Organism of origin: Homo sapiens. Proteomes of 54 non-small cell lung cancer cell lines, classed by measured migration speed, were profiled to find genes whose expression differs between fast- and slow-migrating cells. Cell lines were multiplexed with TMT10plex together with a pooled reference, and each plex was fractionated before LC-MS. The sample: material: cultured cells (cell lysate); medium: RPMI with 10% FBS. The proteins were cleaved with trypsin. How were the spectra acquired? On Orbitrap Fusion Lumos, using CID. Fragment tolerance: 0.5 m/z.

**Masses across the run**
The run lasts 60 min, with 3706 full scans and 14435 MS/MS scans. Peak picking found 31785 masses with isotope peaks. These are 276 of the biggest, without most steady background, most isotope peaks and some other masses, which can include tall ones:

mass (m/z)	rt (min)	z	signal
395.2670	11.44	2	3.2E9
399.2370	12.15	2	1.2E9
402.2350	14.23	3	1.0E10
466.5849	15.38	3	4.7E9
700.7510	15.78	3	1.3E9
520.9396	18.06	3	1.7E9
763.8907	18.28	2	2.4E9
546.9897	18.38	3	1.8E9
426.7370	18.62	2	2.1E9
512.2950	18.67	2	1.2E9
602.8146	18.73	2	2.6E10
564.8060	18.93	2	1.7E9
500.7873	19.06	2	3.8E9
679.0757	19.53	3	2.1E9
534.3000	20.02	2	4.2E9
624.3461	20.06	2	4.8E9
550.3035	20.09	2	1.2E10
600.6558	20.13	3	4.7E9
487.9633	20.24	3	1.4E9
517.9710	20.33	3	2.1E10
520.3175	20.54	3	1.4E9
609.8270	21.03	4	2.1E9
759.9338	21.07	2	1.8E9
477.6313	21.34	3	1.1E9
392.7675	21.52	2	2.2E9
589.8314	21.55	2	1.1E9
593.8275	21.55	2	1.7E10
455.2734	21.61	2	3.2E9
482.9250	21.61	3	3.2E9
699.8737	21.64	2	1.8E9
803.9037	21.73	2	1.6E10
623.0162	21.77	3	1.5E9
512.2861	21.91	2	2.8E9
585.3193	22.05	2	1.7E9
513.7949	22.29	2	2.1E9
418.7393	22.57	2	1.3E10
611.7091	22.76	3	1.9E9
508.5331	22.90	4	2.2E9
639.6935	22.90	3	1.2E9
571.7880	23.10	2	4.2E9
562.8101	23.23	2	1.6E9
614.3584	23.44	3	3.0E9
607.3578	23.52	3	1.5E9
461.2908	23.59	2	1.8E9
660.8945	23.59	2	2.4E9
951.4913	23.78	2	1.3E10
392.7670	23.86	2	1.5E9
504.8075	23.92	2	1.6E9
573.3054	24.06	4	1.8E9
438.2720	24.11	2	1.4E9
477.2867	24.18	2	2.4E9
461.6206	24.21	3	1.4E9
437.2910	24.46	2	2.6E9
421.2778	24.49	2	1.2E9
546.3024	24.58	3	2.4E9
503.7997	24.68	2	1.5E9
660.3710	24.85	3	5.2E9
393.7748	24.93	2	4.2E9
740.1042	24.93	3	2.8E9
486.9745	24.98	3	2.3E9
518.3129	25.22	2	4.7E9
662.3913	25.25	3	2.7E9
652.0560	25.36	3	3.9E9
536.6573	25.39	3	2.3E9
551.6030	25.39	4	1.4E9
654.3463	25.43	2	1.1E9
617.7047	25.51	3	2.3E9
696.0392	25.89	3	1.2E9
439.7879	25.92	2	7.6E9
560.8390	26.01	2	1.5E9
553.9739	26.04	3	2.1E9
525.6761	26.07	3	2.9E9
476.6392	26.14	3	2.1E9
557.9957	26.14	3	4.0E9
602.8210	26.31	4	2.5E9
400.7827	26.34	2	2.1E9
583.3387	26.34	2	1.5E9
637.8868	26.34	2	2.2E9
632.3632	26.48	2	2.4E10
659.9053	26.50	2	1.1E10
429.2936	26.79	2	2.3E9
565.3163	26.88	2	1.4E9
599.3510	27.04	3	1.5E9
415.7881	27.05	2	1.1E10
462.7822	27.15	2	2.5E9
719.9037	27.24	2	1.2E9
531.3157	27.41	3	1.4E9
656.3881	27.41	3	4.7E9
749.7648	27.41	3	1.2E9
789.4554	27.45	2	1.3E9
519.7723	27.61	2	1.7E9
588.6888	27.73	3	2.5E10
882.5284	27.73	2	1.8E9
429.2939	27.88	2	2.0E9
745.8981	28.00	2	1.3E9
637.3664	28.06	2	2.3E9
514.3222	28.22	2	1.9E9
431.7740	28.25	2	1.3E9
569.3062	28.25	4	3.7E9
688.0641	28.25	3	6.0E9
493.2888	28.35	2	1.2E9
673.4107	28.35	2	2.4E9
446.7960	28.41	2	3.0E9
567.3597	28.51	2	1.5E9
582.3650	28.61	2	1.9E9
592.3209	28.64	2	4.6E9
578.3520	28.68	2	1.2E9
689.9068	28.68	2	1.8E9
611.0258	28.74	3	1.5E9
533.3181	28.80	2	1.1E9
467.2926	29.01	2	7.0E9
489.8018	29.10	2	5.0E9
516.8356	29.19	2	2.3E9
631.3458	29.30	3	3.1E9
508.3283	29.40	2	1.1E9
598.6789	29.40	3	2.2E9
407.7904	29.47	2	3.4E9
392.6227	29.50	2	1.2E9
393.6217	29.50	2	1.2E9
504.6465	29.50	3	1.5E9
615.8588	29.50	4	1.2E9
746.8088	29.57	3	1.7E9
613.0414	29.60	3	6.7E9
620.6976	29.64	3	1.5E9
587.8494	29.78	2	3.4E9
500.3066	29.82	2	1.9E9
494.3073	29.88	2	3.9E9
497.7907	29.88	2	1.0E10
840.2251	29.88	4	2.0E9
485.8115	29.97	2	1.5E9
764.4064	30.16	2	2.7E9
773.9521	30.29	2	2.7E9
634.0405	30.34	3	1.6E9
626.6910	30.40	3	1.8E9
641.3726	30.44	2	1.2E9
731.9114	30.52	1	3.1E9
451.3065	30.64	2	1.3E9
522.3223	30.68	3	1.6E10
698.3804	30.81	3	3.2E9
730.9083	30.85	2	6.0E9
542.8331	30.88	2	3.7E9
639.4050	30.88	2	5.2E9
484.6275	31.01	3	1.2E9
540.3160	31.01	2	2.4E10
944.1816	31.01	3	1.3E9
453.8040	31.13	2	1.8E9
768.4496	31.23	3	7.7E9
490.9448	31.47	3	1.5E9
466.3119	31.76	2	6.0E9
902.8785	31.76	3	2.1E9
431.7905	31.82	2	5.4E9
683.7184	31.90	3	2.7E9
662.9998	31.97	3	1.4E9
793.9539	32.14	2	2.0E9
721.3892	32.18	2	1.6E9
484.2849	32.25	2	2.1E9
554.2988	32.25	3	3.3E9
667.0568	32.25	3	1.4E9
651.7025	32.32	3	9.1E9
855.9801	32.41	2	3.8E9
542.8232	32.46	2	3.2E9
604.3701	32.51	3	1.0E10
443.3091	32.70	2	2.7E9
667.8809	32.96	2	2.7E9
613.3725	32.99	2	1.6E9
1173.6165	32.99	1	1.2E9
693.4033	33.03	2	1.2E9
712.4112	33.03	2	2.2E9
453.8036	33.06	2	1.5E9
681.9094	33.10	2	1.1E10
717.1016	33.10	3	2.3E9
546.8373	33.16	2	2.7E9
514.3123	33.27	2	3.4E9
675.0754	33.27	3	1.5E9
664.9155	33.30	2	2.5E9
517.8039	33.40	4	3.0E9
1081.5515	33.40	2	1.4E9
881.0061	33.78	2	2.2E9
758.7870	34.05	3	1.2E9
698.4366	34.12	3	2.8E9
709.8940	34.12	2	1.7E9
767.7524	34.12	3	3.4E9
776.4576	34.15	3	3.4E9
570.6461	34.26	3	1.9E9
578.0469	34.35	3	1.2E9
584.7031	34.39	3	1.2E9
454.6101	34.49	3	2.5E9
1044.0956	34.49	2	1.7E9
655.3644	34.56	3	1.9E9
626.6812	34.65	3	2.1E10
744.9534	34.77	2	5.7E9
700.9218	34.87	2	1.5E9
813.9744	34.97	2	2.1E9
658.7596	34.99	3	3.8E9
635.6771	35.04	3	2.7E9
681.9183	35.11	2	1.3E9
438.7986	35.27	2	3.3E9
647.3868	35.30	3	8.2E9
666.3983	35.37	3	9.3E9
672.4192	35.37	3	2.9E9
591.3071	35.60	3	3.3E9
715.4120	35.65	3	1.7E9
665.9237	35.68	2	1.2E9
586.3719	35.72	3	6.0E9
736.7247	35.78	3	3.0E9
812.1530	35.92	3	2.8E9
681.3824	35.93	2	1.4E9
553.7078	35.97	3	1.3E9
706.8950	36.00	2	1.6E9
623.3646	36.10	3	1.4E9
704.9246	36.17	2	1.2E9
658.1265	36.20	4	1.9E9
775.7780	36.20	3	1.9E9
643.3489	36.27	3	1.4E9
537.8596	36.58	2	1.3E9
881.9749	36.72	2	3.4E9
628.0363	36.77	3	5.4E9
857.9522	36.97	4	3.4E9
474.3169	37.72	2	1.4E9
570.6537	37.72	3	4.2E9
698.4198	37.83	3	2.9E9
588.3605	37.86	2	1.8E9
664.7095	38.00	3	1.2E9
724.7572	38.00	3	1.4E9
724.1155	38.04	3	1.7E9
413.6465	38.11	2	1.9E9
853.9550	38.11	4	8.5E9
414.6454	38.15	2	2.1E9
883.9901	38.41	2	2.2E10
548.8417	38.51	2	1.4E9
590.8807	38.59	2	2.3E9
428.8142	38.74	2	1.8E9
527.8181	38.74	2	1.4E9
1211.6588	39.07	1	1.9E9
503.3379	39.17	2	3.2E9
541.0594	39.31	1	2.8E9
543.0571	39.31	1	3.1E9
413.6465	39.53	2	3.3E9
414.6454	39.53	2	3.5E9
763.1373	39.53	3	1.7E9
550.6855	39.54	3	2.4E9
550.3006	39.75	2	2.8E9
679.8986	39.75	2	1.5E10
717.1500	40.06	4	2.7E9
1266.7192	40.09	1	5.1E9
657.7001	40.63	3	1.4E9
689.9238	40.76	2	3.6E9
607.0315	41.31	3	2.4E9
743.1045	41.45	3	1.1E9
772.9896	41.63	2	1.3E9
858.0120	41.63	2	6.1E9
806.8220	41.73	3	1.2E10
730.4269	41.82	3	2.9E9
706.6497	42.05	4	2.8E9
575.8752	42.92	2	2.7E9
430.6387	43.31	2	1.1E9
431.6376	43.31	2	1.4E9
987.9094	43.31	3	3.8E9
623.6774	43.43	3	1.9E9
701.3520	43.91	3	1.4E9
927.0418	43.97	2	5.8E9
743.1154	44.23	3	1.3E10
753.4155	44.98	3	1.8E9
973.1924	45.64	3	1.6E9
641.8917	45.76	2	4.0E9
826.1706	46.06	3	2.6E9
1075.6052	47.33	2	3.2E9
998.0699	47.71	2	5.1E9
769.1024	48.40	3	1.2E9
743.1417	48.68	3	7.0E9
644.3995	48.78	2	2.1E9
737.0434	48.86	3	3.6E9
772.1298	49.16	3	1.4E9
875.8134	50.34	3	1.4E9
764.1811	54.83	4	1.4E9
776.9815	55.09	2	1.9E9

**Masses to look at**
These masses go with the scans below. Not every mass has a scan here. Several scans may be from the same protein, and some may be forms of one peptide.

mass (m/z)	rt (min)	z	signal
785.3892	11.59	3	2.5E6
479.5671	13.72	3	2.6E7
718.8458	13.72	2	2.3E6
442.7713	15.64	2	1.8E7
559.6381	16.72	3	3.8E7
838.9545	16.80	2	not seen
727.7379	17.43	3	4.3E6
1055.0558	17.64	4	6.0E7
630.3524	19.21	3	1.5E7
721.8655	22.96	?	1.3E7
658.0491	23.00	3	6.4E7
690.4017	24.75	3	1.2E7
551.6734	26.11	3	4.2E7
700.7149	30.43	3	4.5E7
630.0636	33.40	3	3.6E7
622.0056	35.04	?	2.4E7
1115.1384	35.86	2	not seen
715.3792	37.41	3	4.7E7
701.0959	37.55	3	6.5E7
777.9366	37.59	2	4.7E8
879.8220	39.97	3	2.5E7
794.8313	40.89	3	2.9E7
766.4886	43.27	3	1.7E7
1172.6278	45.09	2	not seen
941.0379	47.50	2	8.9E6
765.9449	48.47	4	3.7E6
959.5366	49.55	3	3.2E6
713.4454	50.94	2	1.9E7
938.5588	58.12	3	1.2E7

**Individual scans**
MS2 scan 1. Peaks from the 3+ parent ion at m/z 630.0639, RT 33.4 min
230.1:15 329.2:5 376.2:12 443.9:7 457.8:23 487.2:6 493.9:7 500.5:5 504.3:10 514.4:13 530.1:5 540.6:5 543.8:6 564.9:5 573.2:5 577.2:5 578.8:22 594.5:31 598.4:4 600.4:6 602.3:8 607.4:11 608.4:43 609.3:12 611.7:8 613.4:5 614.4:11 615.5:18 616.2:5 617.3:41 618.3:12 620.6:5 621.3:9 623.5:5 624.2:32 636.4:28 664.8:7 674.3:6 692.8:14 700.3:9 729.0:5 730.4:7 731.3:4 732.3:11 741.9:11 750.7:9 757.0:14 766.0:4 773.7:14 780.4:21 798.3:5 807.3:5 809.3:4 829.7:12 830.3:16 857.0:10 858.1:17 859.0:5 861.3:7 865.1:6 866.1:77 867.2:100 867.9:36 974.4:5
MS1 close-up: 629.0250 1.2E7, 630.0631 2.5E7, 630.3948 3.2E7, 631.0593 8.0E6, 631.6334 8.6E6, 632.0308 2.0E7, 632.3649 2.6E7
What each peak is:
329.2  b1
376.2  y1
457.8  b4^2
504.3  y2
514.4  b5^2
578.8  b6^2
600.4  y3-NH3
617.3  y3
618.3  y3+i
624.2  prec-H2O^3
636.4  b7^2
692.8  b8^2
732.3  y4
757.0  b9^2
780.4  y9^2
861.3  y5
974.4  y6
Proposed peptide: [+229.1629]-VVK[+229.1629]ELEDLQK[+229.1629] (0.99)

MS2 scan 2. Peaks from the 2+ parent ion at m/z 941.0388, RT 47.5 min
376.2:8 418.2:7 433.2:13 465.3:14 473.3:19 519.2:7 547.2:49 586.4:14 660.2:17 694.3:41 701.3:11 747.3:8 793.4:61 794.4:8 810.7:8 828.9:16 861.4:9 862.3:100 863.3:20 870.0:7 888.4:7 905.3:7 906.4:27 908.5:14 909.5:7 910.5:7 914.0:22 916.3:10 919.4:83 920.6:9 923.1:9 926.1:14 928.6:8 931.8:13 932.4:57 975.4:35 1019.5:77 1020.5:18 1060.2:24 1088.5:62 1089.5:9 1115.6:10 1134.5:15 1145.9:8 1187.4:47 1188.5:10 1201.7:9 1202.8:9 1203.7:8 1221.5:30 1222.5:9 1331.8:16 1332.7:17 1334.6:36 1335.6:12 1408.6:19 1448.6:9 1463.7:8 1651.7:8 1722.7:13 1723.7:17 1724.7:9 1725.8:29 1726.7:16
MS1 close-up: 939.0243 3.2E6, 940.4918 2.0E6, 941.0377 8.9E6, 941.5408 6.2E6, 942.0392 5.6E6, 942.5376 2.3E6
What each peak is:
376.2  y1
418.2  b2
433.2  y2
519.2  a3
547.2  y3 or b3
660.2  b4
694.3  y4
747.3  b5
793.4  y5
794.4  y5+i
862.3  b6
863.3  b6+i
888.4  y6-H2O
906.4  y6
931.8  prec-H2O^2
975.4  b7
1019.5  y7
1020.5  y7+i
1088.5  b8
1089.5  b8+i
1134.5  y8
1187.4  b9
1188.5  b9+i
1221.5  y9
1222.5  y9+i
1334.6  y10 or b10
1448.6  b11
1463.7  y11
Proposed peptide: [+229.1629]-GMELSDLIVFNGK[+229.1629] (0.99)

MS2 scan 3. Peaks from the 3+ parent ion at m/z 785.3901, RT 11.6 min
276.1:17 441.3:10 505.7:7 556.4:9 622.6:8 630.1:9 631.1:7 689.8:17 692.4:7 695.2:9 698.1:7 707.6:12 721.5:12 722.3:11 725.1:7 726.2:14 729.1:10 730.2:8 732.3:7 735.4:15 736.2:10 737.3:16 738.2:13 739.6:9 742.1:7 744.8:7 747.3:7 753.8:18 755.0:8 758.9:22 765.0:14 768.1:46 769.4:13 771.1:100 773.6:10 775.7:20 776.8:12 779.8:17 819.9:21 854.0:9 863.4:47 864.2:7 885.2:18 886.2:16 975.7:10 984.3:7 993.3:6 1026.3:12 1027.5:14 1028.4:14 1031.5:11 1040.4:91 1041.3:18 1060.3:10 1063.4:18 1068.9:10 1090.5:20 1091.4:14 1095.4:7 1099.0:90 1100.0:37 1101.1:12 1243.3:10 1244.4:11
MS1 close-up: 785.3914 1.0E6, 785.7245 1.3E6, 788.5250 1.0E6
What each peak is:
276.1  y2
441.3  b6^2
505.7  b7^2
556.4  b8^2
622.6  y12^2
630.1  y5
725.1  b5
735.4  b12^2
737.3  y14^2
779.8  prec-H2O^3
819.9  b14^2
854.0  b15-H2O^2
863.4  b15^2
885.2  y8
975.7  b17^2
984.3  y18^2
1027.5  y19^2
1040.4  b18^2
1090.5  b19^2
Proposed peptide: [+229.1629]-ASSSYRETPSSSPASPQETR (0.99)

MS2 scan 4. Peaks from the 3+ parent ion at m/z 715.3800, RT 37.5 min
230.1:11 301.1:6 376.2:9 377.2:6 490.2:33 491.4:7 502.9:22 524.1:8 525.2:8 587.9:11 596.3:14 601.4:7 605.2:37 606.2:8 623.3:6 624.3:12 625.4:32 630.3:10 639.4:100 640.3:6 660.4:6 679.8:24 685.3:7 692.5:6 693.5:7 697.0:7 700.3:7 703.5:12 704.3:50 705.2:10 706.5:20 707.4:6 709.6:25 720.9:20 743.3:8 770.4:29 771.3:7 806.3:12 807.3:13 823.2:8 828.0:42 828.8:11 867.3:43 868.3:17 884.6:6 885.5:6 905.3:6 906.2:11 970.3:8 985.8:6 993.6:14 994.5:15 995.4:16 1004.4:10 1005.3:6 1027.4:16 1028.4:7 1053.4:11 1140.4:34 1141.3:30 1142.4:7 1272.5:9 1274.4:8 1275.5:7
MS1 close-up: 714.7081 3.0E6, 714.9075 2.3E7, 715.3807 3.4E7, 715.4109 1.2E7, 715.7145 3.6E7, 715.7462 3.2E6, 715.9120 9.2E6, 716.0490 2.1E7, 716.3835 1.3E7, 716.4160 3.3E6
What each peak is:
376.2  y1
490.2  y2
491.4  y2+i
502.9  y6^2
587.9  y8^2
605.2  y3
606.2  y3+i
630.3  b8-H2O^2
639.4  b8^2
660.4  b3
704.3  y4
705.2  y4+i
709.6  prec-H2O^3
720.9  b9^2
743.3  y10^2
770.4  b10^2
823.2  b4
828.0  b11^2
867.3  y5
868.3  y5+i
970.3  b5
1004.4  y6
1005.3  y6+i
1027.4  b6
1028.4  b6+i
1140.4  b7
1141.3  b7+i
Proposed peptide: [+229.1629]-EVW[+15.9949]YFGLHYVDNK[+229.1629] (0.65); something unlisted (0.35)

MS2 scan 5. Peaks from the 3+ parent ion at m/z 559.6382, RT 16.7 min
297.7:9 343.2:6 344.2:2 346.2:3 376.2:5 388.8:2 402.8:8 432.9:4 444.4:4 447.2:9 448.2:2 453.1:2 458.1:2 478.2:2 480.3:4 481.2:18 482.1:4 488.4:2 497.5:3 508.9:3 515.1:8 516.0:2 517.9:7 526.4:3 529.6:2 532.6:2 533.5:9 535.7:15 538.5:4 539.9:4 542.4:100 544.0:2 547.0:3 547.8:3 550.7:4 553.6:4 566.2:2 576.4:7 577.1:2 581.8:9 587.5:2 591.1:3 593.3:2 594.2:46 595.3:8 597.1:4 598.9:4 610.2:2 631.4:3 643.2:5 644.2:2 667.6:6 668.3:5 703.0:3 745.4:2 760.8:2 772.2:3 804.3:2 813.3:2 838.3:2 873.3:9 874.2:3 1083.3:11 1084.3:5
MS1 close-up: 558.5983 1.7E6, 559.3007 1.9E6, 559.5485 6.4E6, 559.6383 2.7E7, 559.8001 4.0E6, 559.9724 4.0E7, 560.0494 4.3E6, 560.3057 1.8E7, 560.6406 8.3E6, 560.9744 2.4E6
What each peak is:
297.7  b3^2
343.2  y3
346.2  b4^2
402.8  b5^2
458.1  y4
481.2  b2
482.1  b2+i
515.1  y5
516.0  y5+i
517.9  b7^2
533.5  y10-H2O^2 or y10-NH3^2
542.4  y10^2
581.8  b8^2
594.2  b3
595.3  b3+i
598.9  y11^2
643.2  y6
644.2  y6+i
772.2  y7
873.3  y8
874.2  y8+i
1083.3  y10
1084.3  y10+i
Proposed peptide: [+229.1629]-NHIPITEQGDAPR (0.99)

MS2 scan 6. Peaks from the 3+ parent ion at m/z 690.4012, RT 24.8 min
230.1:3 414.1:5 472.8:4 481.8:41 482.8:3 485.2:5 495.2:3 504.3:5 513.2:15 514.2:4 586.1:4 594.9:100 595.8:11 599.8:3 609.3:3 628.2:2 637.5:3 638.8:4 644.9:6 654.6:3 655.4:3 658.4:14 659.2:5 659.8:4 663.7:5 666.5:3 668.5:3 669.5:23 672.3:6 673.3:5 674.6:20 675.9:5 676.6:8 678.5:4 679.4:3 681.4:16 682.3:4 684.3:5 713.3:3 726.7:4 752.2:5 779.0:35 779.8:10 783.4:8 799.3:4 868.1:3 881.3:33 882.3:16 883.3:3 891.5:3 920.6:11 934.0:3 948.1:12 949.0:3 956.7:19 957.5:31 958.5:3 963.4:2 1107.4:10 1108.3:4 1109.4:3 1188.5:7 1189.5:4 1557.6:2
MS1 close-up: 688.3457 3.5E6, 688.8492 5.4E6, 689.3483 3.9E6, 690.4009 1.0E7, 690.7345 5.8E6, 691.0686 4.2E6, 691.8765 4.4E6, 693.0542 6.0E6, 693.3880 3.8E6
What each peak is:
414.1  b2
481.8  y6^2
485.2  a3
495.2  b3-H2O
513.2  b3
514.2  b3+i
594.9  y8^2
681.4  b5
682.3  b5+i
752.2  b6
779.0  y12^2
799.3  y5
881.3  b7
882.3  b7+i
891.5  b13^2
948.1  b14^2
1107.4  b9
1108.3  b9+i
1188.5  y8
1189.5  y8+i
Proposed peptide: [+229.1629]-PSVPAAEPEYPK[+229.1629]GIR (0.99)

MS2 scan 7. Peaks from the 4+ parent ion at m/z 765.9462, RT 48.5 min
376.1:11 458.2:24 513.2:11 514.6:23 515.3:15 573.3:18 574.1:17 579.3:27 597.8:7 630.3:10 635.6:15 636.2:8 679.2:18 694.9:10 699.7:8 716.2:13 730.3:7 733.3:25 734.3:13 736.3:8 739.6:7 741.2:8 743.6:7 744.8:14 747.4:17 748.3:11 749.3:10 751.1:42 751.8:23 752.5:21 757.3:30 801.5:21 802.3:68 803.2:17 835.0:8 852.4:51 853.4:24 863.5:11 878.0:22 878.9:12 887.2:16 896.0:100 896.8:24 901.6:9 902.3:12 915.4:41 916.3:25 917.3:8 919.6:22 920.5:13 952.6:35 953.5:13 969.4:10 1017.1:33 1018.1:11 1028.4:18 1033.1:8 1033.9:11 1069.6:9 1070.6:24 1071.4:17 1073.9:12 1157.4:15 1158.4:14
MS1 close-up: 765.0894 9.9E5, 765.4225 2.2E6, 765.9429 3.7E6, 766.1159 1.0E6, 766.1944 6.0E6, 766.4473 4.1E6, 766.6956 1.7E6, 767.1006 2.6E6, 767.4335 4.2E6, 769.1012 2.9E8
What each peak is:
376.1  y1
513.2  y2
573.3  y5^2
597.8  y11^3
679.2  b10^2
716.2  y14^3
730.3  b11^2
802.3  b5
803.2  b5+i
852.4  y10^2
896.0  y11^2
915.4  b6
916.3  b6+i
952.6  y12^2
1017.1  y13^2
1028.4  b7
1073.9  y14^2
1157.4  b8
1158.4  b8+i
Proposed peptide: [+229.1629]-ALC[+57.0215]LDLLELSTTNEIFK[+229.1629]QHK[+229.1629] (0.99)

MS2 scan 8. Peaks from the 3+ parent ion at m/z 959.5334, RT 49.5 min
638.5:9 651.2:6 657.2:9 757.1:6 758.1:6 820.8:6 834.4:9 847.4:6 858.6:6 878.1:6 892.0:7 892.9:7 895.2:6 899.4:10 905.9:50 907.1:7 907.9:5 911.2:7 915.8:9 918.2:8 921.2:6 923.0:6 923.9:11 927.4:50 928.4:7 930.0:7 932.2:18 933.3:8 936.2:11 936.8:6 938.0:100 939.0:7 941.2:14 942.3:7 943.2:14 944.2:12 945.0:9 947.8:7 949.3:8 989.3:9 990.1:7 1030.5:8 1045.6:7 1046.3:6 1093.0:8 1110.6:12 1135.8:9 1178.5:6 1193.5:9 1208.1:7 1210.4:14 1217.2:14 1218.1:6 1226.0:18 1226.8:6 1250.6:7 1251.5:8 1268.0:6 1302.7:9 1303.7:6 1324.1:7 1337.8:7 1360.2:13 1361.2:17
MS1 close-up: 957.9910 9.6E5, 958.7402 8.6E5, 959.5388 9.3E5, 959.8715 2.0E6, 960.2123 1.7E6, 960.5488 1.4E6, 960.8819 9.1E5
What each peak is:
657.2  b4
847.4  y3
899.4  b6
923.9  y11^2
989.3  y12^2
1030.5  b7
1110.6  y14^2
1193.5  b8
1250.6  b9
1251.5  b17^2
Proposed peptide: [+229.1629]-IAQDLEMYGINYFEIK[+229.1629]NK[+229.1629] (0.90)

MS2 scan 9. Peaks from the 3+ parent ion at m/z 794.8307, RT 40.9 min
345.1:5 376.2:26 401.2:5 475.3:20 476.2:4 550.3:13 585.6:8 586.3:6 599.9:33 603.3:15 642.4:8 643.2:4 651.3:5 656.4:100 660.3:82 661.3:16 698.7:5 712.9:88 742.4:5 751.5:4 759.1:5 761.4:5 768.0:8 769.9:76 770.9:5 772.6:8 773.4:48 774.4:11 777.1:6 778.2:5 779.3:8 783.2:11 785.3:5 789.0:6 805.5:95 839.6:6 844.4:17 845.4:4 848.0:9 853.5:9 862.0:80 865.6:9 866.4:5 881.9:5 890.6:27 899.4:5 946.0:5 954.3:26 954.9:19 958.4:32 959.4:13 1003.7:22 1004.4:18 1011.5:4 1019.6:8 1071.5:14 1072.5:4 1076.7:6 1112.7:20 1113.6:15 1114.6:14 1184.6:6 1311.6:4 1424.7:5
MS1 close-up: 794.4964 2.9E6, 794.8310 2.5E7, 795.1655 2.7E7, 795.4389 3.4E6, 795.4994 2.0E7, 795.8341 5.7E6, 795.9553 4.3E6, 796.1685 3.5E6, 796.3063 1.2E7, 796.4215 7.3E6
What each peak is:
345.1  b1
376.2  y1
401.2  b3^2
475.3  y2
476.2  y2+i
550.3  b6^2
586.3  y3-NH3
599.9  b7^2
603.3  y3
642.4  y10^2 or y4-H2O
656.4  b8^2
660.3  y4
661.3  y4+i
712.9  b9^2
769.9  b10^2
773.4  y5
774.4  y5+i
805.5  b11^2
844.4  y6
845.4  y6+i
853.5  b12-NH3^2 or b12-H2O^2
862.0  b12^2
890.6  b13^2
954.3  b14^2
958.4  y7
959.4  y7+i
1004.4  b15^2
1019.6  y15^2
1071.5  y8
1072.5  y8+i
1184.6  y9
1311.6  b8
1424.7  b9
Proposed peptide: [+229.1629]-DVK[+229.1629]PSNVLINALGQVK[+229.1629] (0.99)

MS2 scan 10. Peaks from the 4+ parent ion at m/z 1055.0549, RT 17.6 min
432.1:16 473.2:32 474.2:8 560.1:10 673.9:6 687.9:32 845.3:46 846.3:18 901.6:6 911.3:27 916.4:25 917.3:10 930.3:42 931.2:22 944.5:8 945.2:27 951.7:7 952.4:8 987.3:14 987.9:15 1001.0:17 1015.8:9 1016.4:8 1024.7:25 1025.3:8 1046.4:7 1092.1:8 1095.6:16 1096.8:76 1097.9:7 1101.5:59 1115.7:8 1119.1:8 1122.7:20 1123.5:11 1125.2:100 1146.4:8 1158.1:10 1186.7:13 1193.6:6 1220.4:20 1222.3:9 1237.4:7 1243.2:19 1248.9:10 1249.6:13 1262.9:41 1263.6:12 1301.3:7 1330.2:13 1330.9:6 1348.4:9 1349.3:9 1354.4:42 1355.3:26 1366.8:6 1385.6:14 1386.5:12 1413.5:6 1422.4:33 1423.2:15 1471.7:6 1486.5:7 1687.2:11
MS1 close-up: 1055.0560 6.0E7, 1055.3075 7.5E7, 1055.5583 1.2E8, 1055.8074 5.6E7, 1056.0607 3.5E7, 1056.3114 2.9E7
What each peak is:
432.1  b2
473.2  y2
474.2  y2+i
560.1  b4
687.9  b10^2
845.3  y6
846.3  y6+i
911.3  b22^3
916.4  y7
917.3  y7+i
930.3  b8
931.2  b8+i
952.4  b16^2
987.9  b17^2
1001.0  b25^3
1024.7  b26^3
1096.8  y27^3
1101.5  b28^3
1122.7  y18^2
1125.2  b29^3
1146.4  y9
1158.1  y19^2
1193.6  y20^2
1248.9  b33^3 or y21-H2O^2
1262.9  y33^3
1385.6  y12
1386.5  y12+i
1422.4  y25^2
1471.7  b11
1486.5  y13
1687.2  b29^2
Proposed peptide: [+229.1629]-SDGAPASDSK[+229.1629]PGSSEAAPSSK[+229.1629]ETPAATEAPSSTPK[+229.1629] (0.99)

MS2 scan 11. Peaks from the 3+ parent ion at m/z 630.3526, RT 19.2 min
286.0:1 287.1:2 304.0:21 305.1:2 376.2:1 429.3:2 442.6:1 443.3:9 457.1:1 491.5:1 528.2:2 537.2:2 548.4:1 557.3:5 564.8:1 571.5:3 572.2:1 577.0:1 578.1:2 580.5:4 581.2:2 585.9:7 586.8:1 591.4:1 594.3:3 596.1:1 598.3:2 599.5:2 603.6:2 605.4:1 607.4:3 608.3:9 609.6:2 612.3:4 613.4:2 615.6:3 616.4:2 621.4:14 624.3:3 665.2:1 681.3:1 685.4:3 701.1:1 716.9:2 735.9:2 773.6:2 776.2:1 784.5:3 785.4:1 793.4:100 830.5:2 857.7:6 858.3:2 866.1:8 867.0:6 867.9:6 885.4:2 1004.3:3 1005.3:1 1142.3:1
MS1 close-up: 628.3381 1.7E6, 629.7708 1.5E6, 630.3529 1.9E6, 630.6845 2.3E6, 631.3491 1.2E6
What each peak is:
304.0  y2
443.3  b4^2
528.2  b3
557.3  b6^2
585.9  b7^2
612.3  b8-H2O^2
621.4  b8^2
624.3  prec-H2O^3
685.4  b9^2
716.9  y11^2
793.4  b11^2
885.4  b4
1004.3  y9
1005.3  y9+i
Proposed peptide: [+229.1629]-NLAK[+229.1629]PMGAQTDER (0.99)

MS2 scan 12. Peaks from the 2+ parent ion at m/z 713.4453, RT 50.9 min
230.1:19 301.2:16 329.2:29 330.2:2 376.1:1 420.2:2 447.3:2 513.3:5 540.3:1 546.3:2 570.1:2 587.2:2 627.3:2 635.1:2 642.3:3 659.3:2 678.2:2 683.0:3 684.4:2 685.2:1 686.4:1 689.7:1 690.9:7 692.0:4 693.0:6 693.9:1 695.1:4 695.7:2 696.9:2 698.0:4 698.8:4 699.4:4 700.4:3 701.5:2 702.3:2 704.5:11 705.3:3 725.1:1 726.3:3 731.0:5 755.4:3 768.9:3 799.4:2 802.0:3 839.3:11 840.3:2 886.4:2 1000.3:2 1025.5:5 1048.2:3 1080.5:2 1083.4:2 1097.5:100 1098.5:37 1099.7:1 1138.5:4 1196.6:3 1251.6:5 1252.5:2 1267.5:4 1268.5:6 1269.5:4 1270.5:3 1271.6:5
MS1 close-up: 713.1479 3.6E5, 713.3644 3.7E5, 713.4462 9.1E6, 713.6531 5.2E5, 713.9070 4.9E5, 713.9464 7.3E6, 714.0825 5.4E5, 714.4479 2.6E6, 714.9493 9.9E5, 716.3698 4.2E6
What each peak is:
301.2  a1
329.2  b1
704.5  prec-H2O^2
726.3  b5
839.3  b6
840.3  b6+i
1025.5  b7
1097.5  y9
1098.5  y9+i
1138.5  b8
1251.6  b9
1252.5  b9+i
Proposed peptide: [+229.1629]-VPNSVLWLLR (0.99)

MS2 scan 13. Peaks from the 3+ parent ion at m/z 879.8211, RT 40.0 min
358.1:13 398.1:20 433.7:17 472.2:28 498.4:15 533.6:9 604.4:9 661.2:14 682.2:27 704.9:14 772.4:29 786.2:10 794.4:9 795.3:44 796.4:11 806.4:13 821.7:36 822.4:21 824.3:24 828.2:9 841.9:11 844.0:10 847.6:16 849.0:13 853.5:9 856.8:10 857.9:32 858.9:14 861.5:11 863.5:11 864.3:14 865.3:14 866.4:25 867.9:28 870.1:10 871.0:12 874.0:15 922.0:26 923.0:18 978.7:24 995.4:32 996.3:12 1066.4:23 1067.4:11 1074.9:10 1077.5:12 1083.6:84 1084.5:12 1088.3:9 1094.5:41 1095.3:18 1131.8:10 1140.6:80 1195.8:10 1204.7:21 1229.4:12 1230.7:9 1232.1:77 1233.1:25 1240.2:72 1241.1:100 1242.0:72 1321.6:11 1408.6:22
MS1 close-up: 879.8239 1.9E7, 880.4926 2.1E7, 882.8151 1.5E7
What each peak is:
358.1  b1
472.2  b2
604.4  y8^2
661.2  y3
682.2  b4
704.9  y10^2
772.4  b12^2
786.2  y11^2
795.3  b5
796.4  b5+i
821.7  y12^2
824.3  y4
849.0  b14-H2O^2
857.9  b14^2
866.4  b6
874.0  prec-H2O^3
922.0  y14^2
978.7  y15^2
995.4  b7
996.3  b7+i
1066.4  b8
1067.4  b8+i
1083.6  y17^2
1094.5  y7
1095.3  y7+i
1140.6  y18^2
1232.1  b18^2
1321.6  y9
1408.6  y10
Proposed peptide: [+229.1629]-QNPLLAEAYSNLGNVYK[+229.1629]ER (0.99)

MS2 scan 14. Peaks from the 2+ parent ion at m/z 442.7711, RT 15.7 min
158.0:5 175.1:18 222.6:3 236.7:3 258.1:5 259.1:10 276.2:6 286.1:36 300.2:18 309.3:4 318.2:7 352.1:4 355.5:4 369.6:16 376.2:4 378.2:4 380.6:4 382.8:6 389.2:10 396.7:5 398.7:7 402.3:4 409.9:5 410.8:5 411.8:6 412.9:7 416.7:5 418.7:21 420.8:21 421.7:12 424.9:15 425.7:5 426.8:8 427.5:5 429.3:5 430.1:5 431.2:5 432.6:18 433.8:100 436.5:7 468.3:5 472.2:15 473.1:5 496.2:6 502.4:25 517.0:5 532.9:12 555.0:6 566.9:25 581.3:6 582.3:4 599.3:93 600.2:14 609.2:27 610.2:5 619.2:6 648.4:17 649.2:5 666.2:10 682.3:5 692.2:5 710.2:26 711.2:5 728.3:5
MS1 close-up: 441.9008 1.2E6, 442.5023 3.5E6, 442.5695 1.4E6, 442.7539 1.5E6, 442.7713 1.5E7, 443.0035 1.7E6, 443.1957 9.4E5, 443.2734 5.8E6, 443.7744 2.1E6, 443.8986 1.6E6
What each peak is:
158.0  y1-NH3
175.1  y1
259.1  y2-NH3
276.2  y2
286.1  b2
300.2  y5^2
389.2  y3
433.8  prec-H2O^2
496.2  b4
502.4  y4
599.3  y5
600.2  y5+i
609.2  b5
610.2  b5+i
710.2  b6
711.2  b6+i
Proposed peptide: [+42.0106]-SRPLITR (0.99)

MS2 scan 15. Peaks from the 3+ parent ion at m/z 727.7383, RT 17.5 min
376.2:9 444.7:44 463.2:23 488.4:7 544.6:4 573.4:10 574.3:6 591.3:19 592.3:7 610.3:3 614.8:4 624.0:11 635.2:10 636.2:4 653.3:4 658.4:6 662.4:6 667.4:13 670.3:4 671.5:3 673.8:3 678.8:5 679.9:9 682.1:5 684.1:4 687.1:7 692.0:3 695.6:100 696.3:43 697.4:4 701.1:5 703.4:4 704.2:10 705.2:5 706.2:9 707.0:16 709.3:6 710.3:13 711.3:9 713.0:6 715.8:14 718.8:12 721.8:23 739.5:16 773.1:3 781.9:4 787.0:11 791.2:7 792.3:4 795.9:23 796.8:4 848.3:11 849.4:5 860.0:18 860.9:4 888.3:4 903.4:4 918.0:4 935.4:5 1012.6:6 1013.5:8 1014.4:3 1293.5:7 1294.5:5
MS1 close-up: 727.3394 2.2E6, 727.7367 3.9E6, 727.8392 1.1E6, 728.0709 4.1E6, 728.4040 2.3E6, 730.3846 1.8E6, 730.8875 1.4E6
What each peak is:
376.2  y1
444.7  b6^2
463.2  y2
544.6  b8^2
573.4  b9^2
591.3  y3
592.3  y3+i
624.0  b10^2
667.4  b11^2
695.6  b12^2
704.2  y4
705.2  y4+i
721.8  prec-H2O^3
739.5  b13^2
787.0  b14-H2O^2
795.9  b14^2
848.3  y6
849.4  y6+i
860.0  b15^2
903.4  b16^2
935.4  y7
Proposed peptide: [+229.1629]-RAQSTDSLGTSGSLQSK[+229.1629] (0.99)

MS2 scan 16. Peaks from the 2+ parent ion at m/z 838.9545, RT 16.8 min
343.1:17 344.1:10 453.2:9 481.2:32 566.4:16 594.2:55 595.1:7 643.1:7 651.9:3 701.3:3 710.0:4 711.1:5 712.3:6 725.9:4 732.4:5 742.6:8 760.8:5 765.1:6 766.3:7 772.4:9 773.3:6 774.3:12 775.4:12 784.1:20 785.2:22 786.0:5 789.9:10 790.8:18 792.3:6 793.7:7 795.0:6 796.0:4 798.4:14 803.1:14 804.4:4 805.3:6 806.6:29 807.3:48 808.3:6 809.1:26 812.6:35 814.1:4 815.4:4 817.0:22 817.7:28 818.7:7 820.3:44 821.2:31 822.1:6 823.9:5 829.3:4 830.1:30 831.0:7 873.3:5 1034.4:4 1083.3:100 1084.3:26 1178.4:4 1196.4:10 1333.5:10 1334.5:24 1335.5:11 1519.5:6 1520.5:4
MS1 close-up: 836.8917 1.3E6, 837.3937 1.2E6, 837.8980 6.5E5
The same neutral mass as scan 5, in a different charge state and at about the same time. Recurring here: scan 5's b2, b3, y3, y6, y7, y8 and y10.
What each peak is:
343.1  y3
344.1  b1
453.2  a2
481.2  b2
566.4  a3
594.2  b3
595.1  b3+i
643.1  y6
772.4  y7
804.4  b5
830.1  prec-H2O^2
873.3  y8
1034.4  b7
1083.3  y10
1084.3  y10+i
1333.5  y12
1334.5  b10
1335.5  b10+i
Proposed peptide: [+229.1629]-NHIPITEQGDAPR (0.99)

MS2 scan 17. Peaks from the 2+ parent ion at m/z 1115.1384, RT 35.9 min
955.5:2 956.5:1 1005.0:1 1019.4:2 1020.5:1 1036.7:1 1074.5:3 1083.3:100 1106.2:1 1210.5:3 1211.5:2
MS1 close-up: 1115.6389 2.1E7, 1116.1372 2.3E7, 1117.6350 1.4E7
What each peak is:
1210.5  y8
1211.5  y8+i
Proposed peptide: [+229.1629]-GM[+15.9949]LK[+229.1629]DNAMLEYLK[+229.1629] (0.55); something unlisted (0.45)

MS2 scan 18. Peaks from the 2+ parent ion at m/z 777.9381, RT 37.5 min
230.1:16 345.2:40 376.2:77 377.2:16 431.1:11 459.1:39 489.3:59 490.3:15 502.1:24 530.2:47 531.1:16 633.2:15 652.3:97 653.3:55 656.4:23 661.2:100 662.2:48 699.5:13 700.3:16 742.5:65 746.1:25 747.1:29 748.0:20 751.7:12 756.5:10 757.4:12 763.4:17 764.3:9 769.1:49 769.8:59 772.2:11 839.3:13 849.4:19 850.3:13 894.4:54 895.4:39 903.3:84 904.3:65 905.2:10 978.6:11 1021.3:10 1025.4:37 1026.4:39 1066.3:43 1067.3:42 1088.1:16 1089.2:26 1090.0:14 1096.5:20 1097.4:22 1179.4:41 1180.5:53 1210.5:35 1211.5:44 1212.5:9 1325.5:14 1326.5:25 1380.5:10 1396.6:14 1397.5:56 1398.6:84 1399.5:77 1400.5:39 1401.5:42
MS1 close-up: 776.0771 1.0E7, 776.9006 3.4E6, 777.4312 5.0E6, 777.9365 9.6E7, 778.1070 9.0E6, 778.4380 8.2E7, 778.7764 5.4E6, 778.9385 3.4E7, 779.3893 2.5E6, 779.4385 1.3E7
What each peak is:
345.2  b1
376.2  y1
377.2  y1+i
431.1  a2
459.1  b2
489.3  y2
490.3  y2+i
502.1  a3
530.2  b3
531.1  b3+i
633.2  a4
652.3  y3
661.2  b4
662.2  b4+i
763.4  y4-H2O
764.3  y4-H2O+i
769.1  prec-H2O^2
769.8  prec-NH3^2
894.4  y5
895.4  y5+i
903.3  b6
1025.4  y6
1066.3  b7
1096.5  y7
1179.4  b8
1210.5  y8
Proposed peptide: [+229.1629]-DNAMLEYLK[+229.1629] (0.99)

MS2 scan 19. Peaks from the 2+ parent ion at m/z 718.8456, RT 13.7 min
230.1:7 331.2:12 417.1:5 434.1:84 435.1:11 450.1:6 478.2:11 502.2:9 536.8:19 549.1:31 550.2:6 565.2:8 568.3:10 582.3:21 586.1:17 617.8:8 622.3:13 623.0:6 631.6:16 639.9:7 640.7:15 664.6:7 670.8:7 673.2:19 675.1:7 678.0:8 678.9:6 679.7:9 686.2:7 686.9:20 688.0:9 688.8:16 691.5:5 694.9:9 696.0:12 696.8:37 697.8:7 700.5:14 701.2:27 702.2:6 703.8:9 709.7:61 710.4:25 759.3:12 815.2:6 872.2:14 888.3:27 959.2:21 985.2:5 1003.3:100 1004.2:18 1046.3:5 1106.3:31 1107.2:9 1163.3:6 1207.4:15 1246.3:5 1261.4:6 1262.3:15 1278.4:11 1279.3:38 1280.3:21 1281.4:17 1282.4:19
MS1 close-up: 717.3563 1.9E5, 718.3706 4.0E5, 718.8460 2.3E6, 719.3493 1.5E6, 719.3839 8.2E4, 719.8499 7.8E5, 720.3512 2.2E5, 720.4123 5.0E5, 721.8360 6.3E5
What each peak is:
331.2  b1
417.1  y3-NH3
434.1  y3
435.1  y3+i
450.1  a2
478.2  b2
502.2  b7^2
549.1  y4
550.2  y4+i
565.2  b3
582.3  b8^2
622.3  b4
631.6  b9^2
678.0  y5
709.7  prec-H2O^2
759.3  b5
815.2  y6
872.2  y7
888.3  b6
959.2  y8
985.2  b7-H2O
1003.3  b7
1004.2  b7+i
1106.3  y9
1107.2  y9+i
1163.3  b8
1262.3  b9
Proposed peptide: [+229.1629]-TFSGHEDC[+57.0215]VR (0.99)

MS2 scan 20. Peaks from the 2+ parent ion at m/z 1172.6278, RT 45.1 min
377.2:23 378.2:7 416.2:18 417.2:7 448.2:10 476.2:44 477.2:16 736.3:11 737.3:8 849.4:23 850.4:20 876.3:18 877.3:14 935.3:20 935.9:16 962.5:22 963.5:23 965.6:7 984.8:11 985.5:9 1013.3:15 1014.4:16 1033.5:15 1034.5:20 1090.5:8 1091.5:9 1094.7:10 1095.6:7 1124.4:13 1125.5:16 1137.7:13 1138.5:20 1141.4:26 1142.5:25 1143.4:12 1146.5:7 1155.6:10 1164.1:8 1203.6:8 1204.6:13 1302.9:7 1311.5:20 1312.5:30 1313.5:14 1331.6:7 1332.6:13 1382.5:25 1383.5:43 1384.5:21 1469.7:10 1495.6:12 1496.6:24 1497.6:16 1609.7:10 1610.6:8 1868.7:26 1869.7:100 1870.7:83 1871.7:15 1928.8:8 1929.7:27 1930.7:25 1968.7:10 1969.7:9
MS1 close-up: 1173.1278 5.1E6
What each peak is:
377.2  b1
378.2  b1+i
416.2  y4
417.2  y4+i
448.2  a2
476.2  b2
477.2  b2+i
736.3  b4
849.4  b5
876.3  y8
935.3  y17^2
962.5  b6
1013.3  y9
1033.5  b7
1090.5  b8
1124.4  y10-NH3
1141.4  y10
1203.6  b9
1311.5  y12
1331.6  b10
1382.5  y13
1495.6  y14
1868.7  y17
1928.8  b15
Proposed peptide: [+229.1629]-FVPYLIAGIQHGC[+57.0215]QDIGAR (0.99)

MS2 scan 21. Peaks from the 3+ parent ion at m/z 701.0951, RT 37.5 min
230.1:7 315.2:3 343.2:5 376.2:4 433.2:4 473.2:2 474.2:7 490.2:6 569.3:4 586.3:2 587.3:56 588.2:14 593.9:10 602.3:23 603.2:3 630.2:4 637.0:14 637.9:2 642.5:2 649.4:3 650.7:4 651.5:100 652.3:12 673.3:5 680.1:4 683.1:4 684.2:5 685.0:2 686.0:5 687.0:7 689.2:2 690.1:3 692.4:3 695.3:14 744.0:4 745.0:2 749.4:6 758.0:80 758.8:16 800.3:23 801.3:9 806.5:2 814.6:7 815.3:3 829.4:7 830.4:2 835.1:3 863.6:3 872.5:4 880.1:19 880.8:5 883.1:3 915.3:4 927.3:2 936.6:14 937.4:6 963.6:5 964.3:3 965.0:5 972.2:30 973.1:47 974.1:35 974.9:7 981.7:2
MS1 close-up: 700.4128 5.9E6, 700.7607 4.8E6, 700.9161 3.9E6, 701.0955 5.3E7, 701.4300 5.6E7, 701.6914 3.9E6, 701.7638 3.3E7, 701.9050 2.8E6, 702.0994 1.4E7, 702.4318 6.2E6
What each peak is:
315.2  a1
343.2  b1
376.2  y1
433.2  y2
473.2  y3-NH3
474.2  b2
490.2  y3
587.3  y4 or b3
593.9  b6^2
637.0  y8^2
651.5  b7^2
695.3  prec-H2O^3
758.0  y10^2 or b9^2
800.3  y6
801.3  y6+i
806.5  b10^2
814.6  y11^2
829.4  b5
830.4  b5+i
835.1  b11^2
863.6  b12^2
880.1  y12^2
915.3  y7
Proposed peptide: [+229.1629]-LMLLEK[+229.1629]DVNPGGK[+229.1629] (0.99)

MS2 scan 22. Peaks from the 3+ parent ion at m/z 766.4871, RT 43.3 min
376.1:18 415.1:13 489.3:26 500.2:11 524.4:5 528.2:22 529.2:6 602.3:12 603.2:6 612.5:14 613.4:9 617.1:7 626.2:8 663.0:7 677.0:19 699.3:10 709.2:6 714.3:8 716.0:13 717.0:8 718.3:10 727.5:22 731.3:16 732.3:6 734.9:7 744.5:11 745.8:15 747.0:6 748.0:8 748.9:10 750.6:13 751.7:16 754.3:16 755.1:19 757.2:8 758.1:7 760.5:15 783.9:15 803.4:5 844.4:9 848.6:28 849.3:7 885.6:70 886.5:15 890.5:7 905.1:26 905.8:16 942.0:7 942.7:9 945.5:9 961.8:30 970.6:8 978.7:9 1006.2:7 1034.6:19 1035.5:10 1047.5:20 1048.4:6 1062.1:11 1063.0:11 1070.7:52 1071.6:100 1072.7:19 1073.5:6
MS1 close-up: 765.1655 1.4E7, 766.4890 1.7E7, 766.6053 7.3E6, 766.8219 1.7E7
What each peak is:
376.1  y1
415.1  b2
489.3  y2
500.2  a3
528.2  b3
529.2  b3+i
602.3  y3
677.0  b8^2
716.0  y8^2
727.5  b9^2
731.3  y4
732.3  y4+i
754.3  b5
760.5  prec-H2O^3
783.9  b10^2
844.4  y5
848.6  b11^2
885.6  y11^2
905.1  b12^2
942.0  y12^2
945.5  y6
961.8  b13^2
1006.2  y13^2
Proposed peptide: [+229.1629]-GQIPEIK[+229.1629]QTLEILK[+229.1629] (0.99)

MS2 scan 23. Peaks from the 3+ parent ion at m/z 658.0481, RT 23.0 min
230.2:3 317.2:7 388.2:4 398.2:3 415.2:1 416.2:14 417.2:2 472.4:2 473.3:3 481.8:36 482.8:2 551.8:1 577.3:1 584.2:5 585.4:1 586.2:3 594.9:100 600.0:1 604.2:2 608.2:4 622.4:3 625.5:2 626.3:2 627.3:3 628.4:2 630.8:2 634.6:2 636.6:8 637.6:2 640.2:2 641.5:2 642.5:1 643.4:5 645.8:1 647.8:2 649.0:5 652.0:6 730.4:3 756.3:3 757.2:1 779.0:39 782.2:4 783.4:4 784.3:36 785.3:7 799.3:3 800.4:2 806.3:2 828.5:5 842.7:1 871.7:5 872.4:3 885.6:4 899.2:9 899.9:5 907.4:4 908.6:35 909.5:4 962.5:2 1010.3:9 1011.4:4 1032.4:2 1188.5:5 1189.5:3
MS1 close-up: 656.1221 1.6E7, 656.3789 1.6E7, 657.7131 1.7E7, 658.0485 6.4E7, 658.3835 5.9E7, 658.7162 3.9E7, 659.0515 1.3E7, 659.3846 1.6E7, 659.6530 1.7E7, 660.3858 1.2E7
Relative to scan 6, this peptide measures about 97.06 Da lighter. The peaks in common include that scan's y5, y6^2, y8, y8^2 and y12^2. Moved by the same mass: that scan's b2 to 317.2 (b1 here), b3 to 416.2 (b2 here), b5 to 584.2 (b4 here), b7 to 784.3 (b6 here), b9 to 1010.3 (b8 here).
What each peak is:
317.2  b1
388.2  a2
398.2  b2-H2O
416.2  b2
417.2  b2+i
481.8  y6^2
584.2  b4
594.9  y8^2
730.4  y11^2
779.0  y12^2
784.3  b6
785.3  b6+i
799.3  y5
800.4  y5+i
828.5  y13^2
899.2  b13^2
962.5  y6
1010.3  b8
1011.4  b8+i
1188.5  y8
1189.5  y8+i
Proposed peptide: [+229.1629]-SVPAAEPEYPK[+229.1629]GIR (0.99)

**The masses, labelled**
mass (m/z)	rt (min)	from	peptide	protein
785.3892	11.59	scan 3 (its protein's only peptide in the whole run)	[+229.1629]-ASSSYRETPSSSPASPQETR	SORBS1 (rests on one peptide)
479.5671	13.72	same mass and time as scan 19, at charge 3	[+229.1629]-TFSGHEDC[+57.0215]VR	PLAA
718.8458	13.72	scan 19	[+229.1629]-TFSGHEDC[+57.0215]VR	PLAA
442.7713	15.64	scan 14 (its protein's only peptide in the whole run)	[+42.0106]-SRPLITR	KCTD1 (rests on one peptide)
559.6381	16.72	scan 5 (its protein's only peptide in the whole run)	[+229.1629]-NHIPITEQGDAPR	GEMIN6 (rests on one peptide)
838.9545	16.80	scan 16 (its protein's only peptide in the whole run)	[+229.1629]-NHIPITEQGDAPR	GEMIN6 (rests on one peptide)
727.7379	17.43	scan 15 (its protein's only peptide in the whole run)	[+229.1629]-RAQSTDSLGTSGSLQSK[+229.1629]	RABEP1 (rests on one peptide)
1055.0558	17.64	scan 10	[+229.1629]-SDGAPASDSK[+229.1629]PGSSEAAPSSK[+229.1629]ETPAATEAPSSTPK[+229.1629]	BASP1
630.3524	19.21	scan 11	[+229.1629]-NLAK[+229.1629]PMGAQTDER	WDFY3
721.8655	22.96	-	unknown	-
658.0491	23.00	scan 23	[+229.1629]-SVPAAEPEYPK[+229.1629]GIR	AK2
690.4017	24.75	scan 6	[+229.1629]-PSVPAAEPEYPK[+229.1629]GIR	AK2
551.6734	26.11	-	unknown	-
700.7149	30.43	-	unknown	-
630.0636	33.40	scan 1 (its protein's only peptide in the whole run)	[+229.1629]-VVK[+229.1629]ELEDLQK[+229.1629]	UBE2L6 (rests on one peptide)
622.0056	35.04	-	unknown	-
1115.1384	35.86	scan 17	[+229.1629]-GM[+15.9949]LK[+229.1629]DNAMLEYLK[+229.1629] (uncertain)	EZR, if the peptide is right
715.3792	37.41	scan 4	[+229.1629]-EVW[+15.9949]YFGLHYVDNK[+229.1629] (uncertain)	EZR, if the peptide is right
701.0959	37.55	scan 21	[+229.1629]-LMLLEK[+229.1629]DVNPGGK[+229.1629]	SRRM2
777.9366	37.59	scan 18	[+229.1629]-DNAMLEYLK[+229.1629]	EZR
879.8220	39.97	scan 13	[+229.1629]-QNPLLAEAYSNLGNVYK[+229.1629]ER	OGT
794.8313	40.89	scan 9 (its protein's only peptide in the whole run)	[+229.1629]-DVK[+229.1629]PSNVLINALGQVK[+229.1629]	MAP2K6 (rests on one peptide)
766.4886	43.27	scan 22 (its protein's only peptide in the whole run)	[+229.1629]-GQIPEIK[+229.1629]QTLEILK[+229.1629]	VBP1 (rests on one peptide)
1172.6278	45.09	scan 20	[+229.1629]-FVPYLIAGIQHGC[+57.0215]QDIGAR	IMPDH1
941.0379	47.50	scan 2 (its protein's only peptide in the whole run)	[+229.1629]-GMELSDLIVFNGK[+229.1629]	CANT1 (rests on one peptide)
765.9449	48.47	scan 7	[+229.1629]-ALC[+57.0215]LDLLELSTTNEIFK[+229.1629]QHK[+229.1629]	UTRN
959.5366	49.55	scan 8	[+229.1629]-IAQDLEMYGINYFEIK[+229.1629]NK[+229.1629]	EZR
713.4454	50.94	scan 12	[+229.1629]-VPNSVLWLLR	OGT
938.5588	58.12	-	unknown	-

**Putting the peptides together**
- Scans 6 and 23: 2 peptides of Adenylate kinase 2, mitochondrial (AK2, P54819). These scans cover residues 3-17 of its 239 residues.
- Scans 8 and 18: 2 peptides of Ezrin (EZR, P15311). These scans cover residues 185-211 of its 586 residues. Scans 4 and 17 may belong here too.
- Scans 12 and 13: 2 peptides of UDP-N-acetylglucosamine--peptide N-acetylglucosaminyltransferase 110 kDa subunit (OGT, O15294). These scans cover residues 84-102 and 868-877 of its 1046 residues.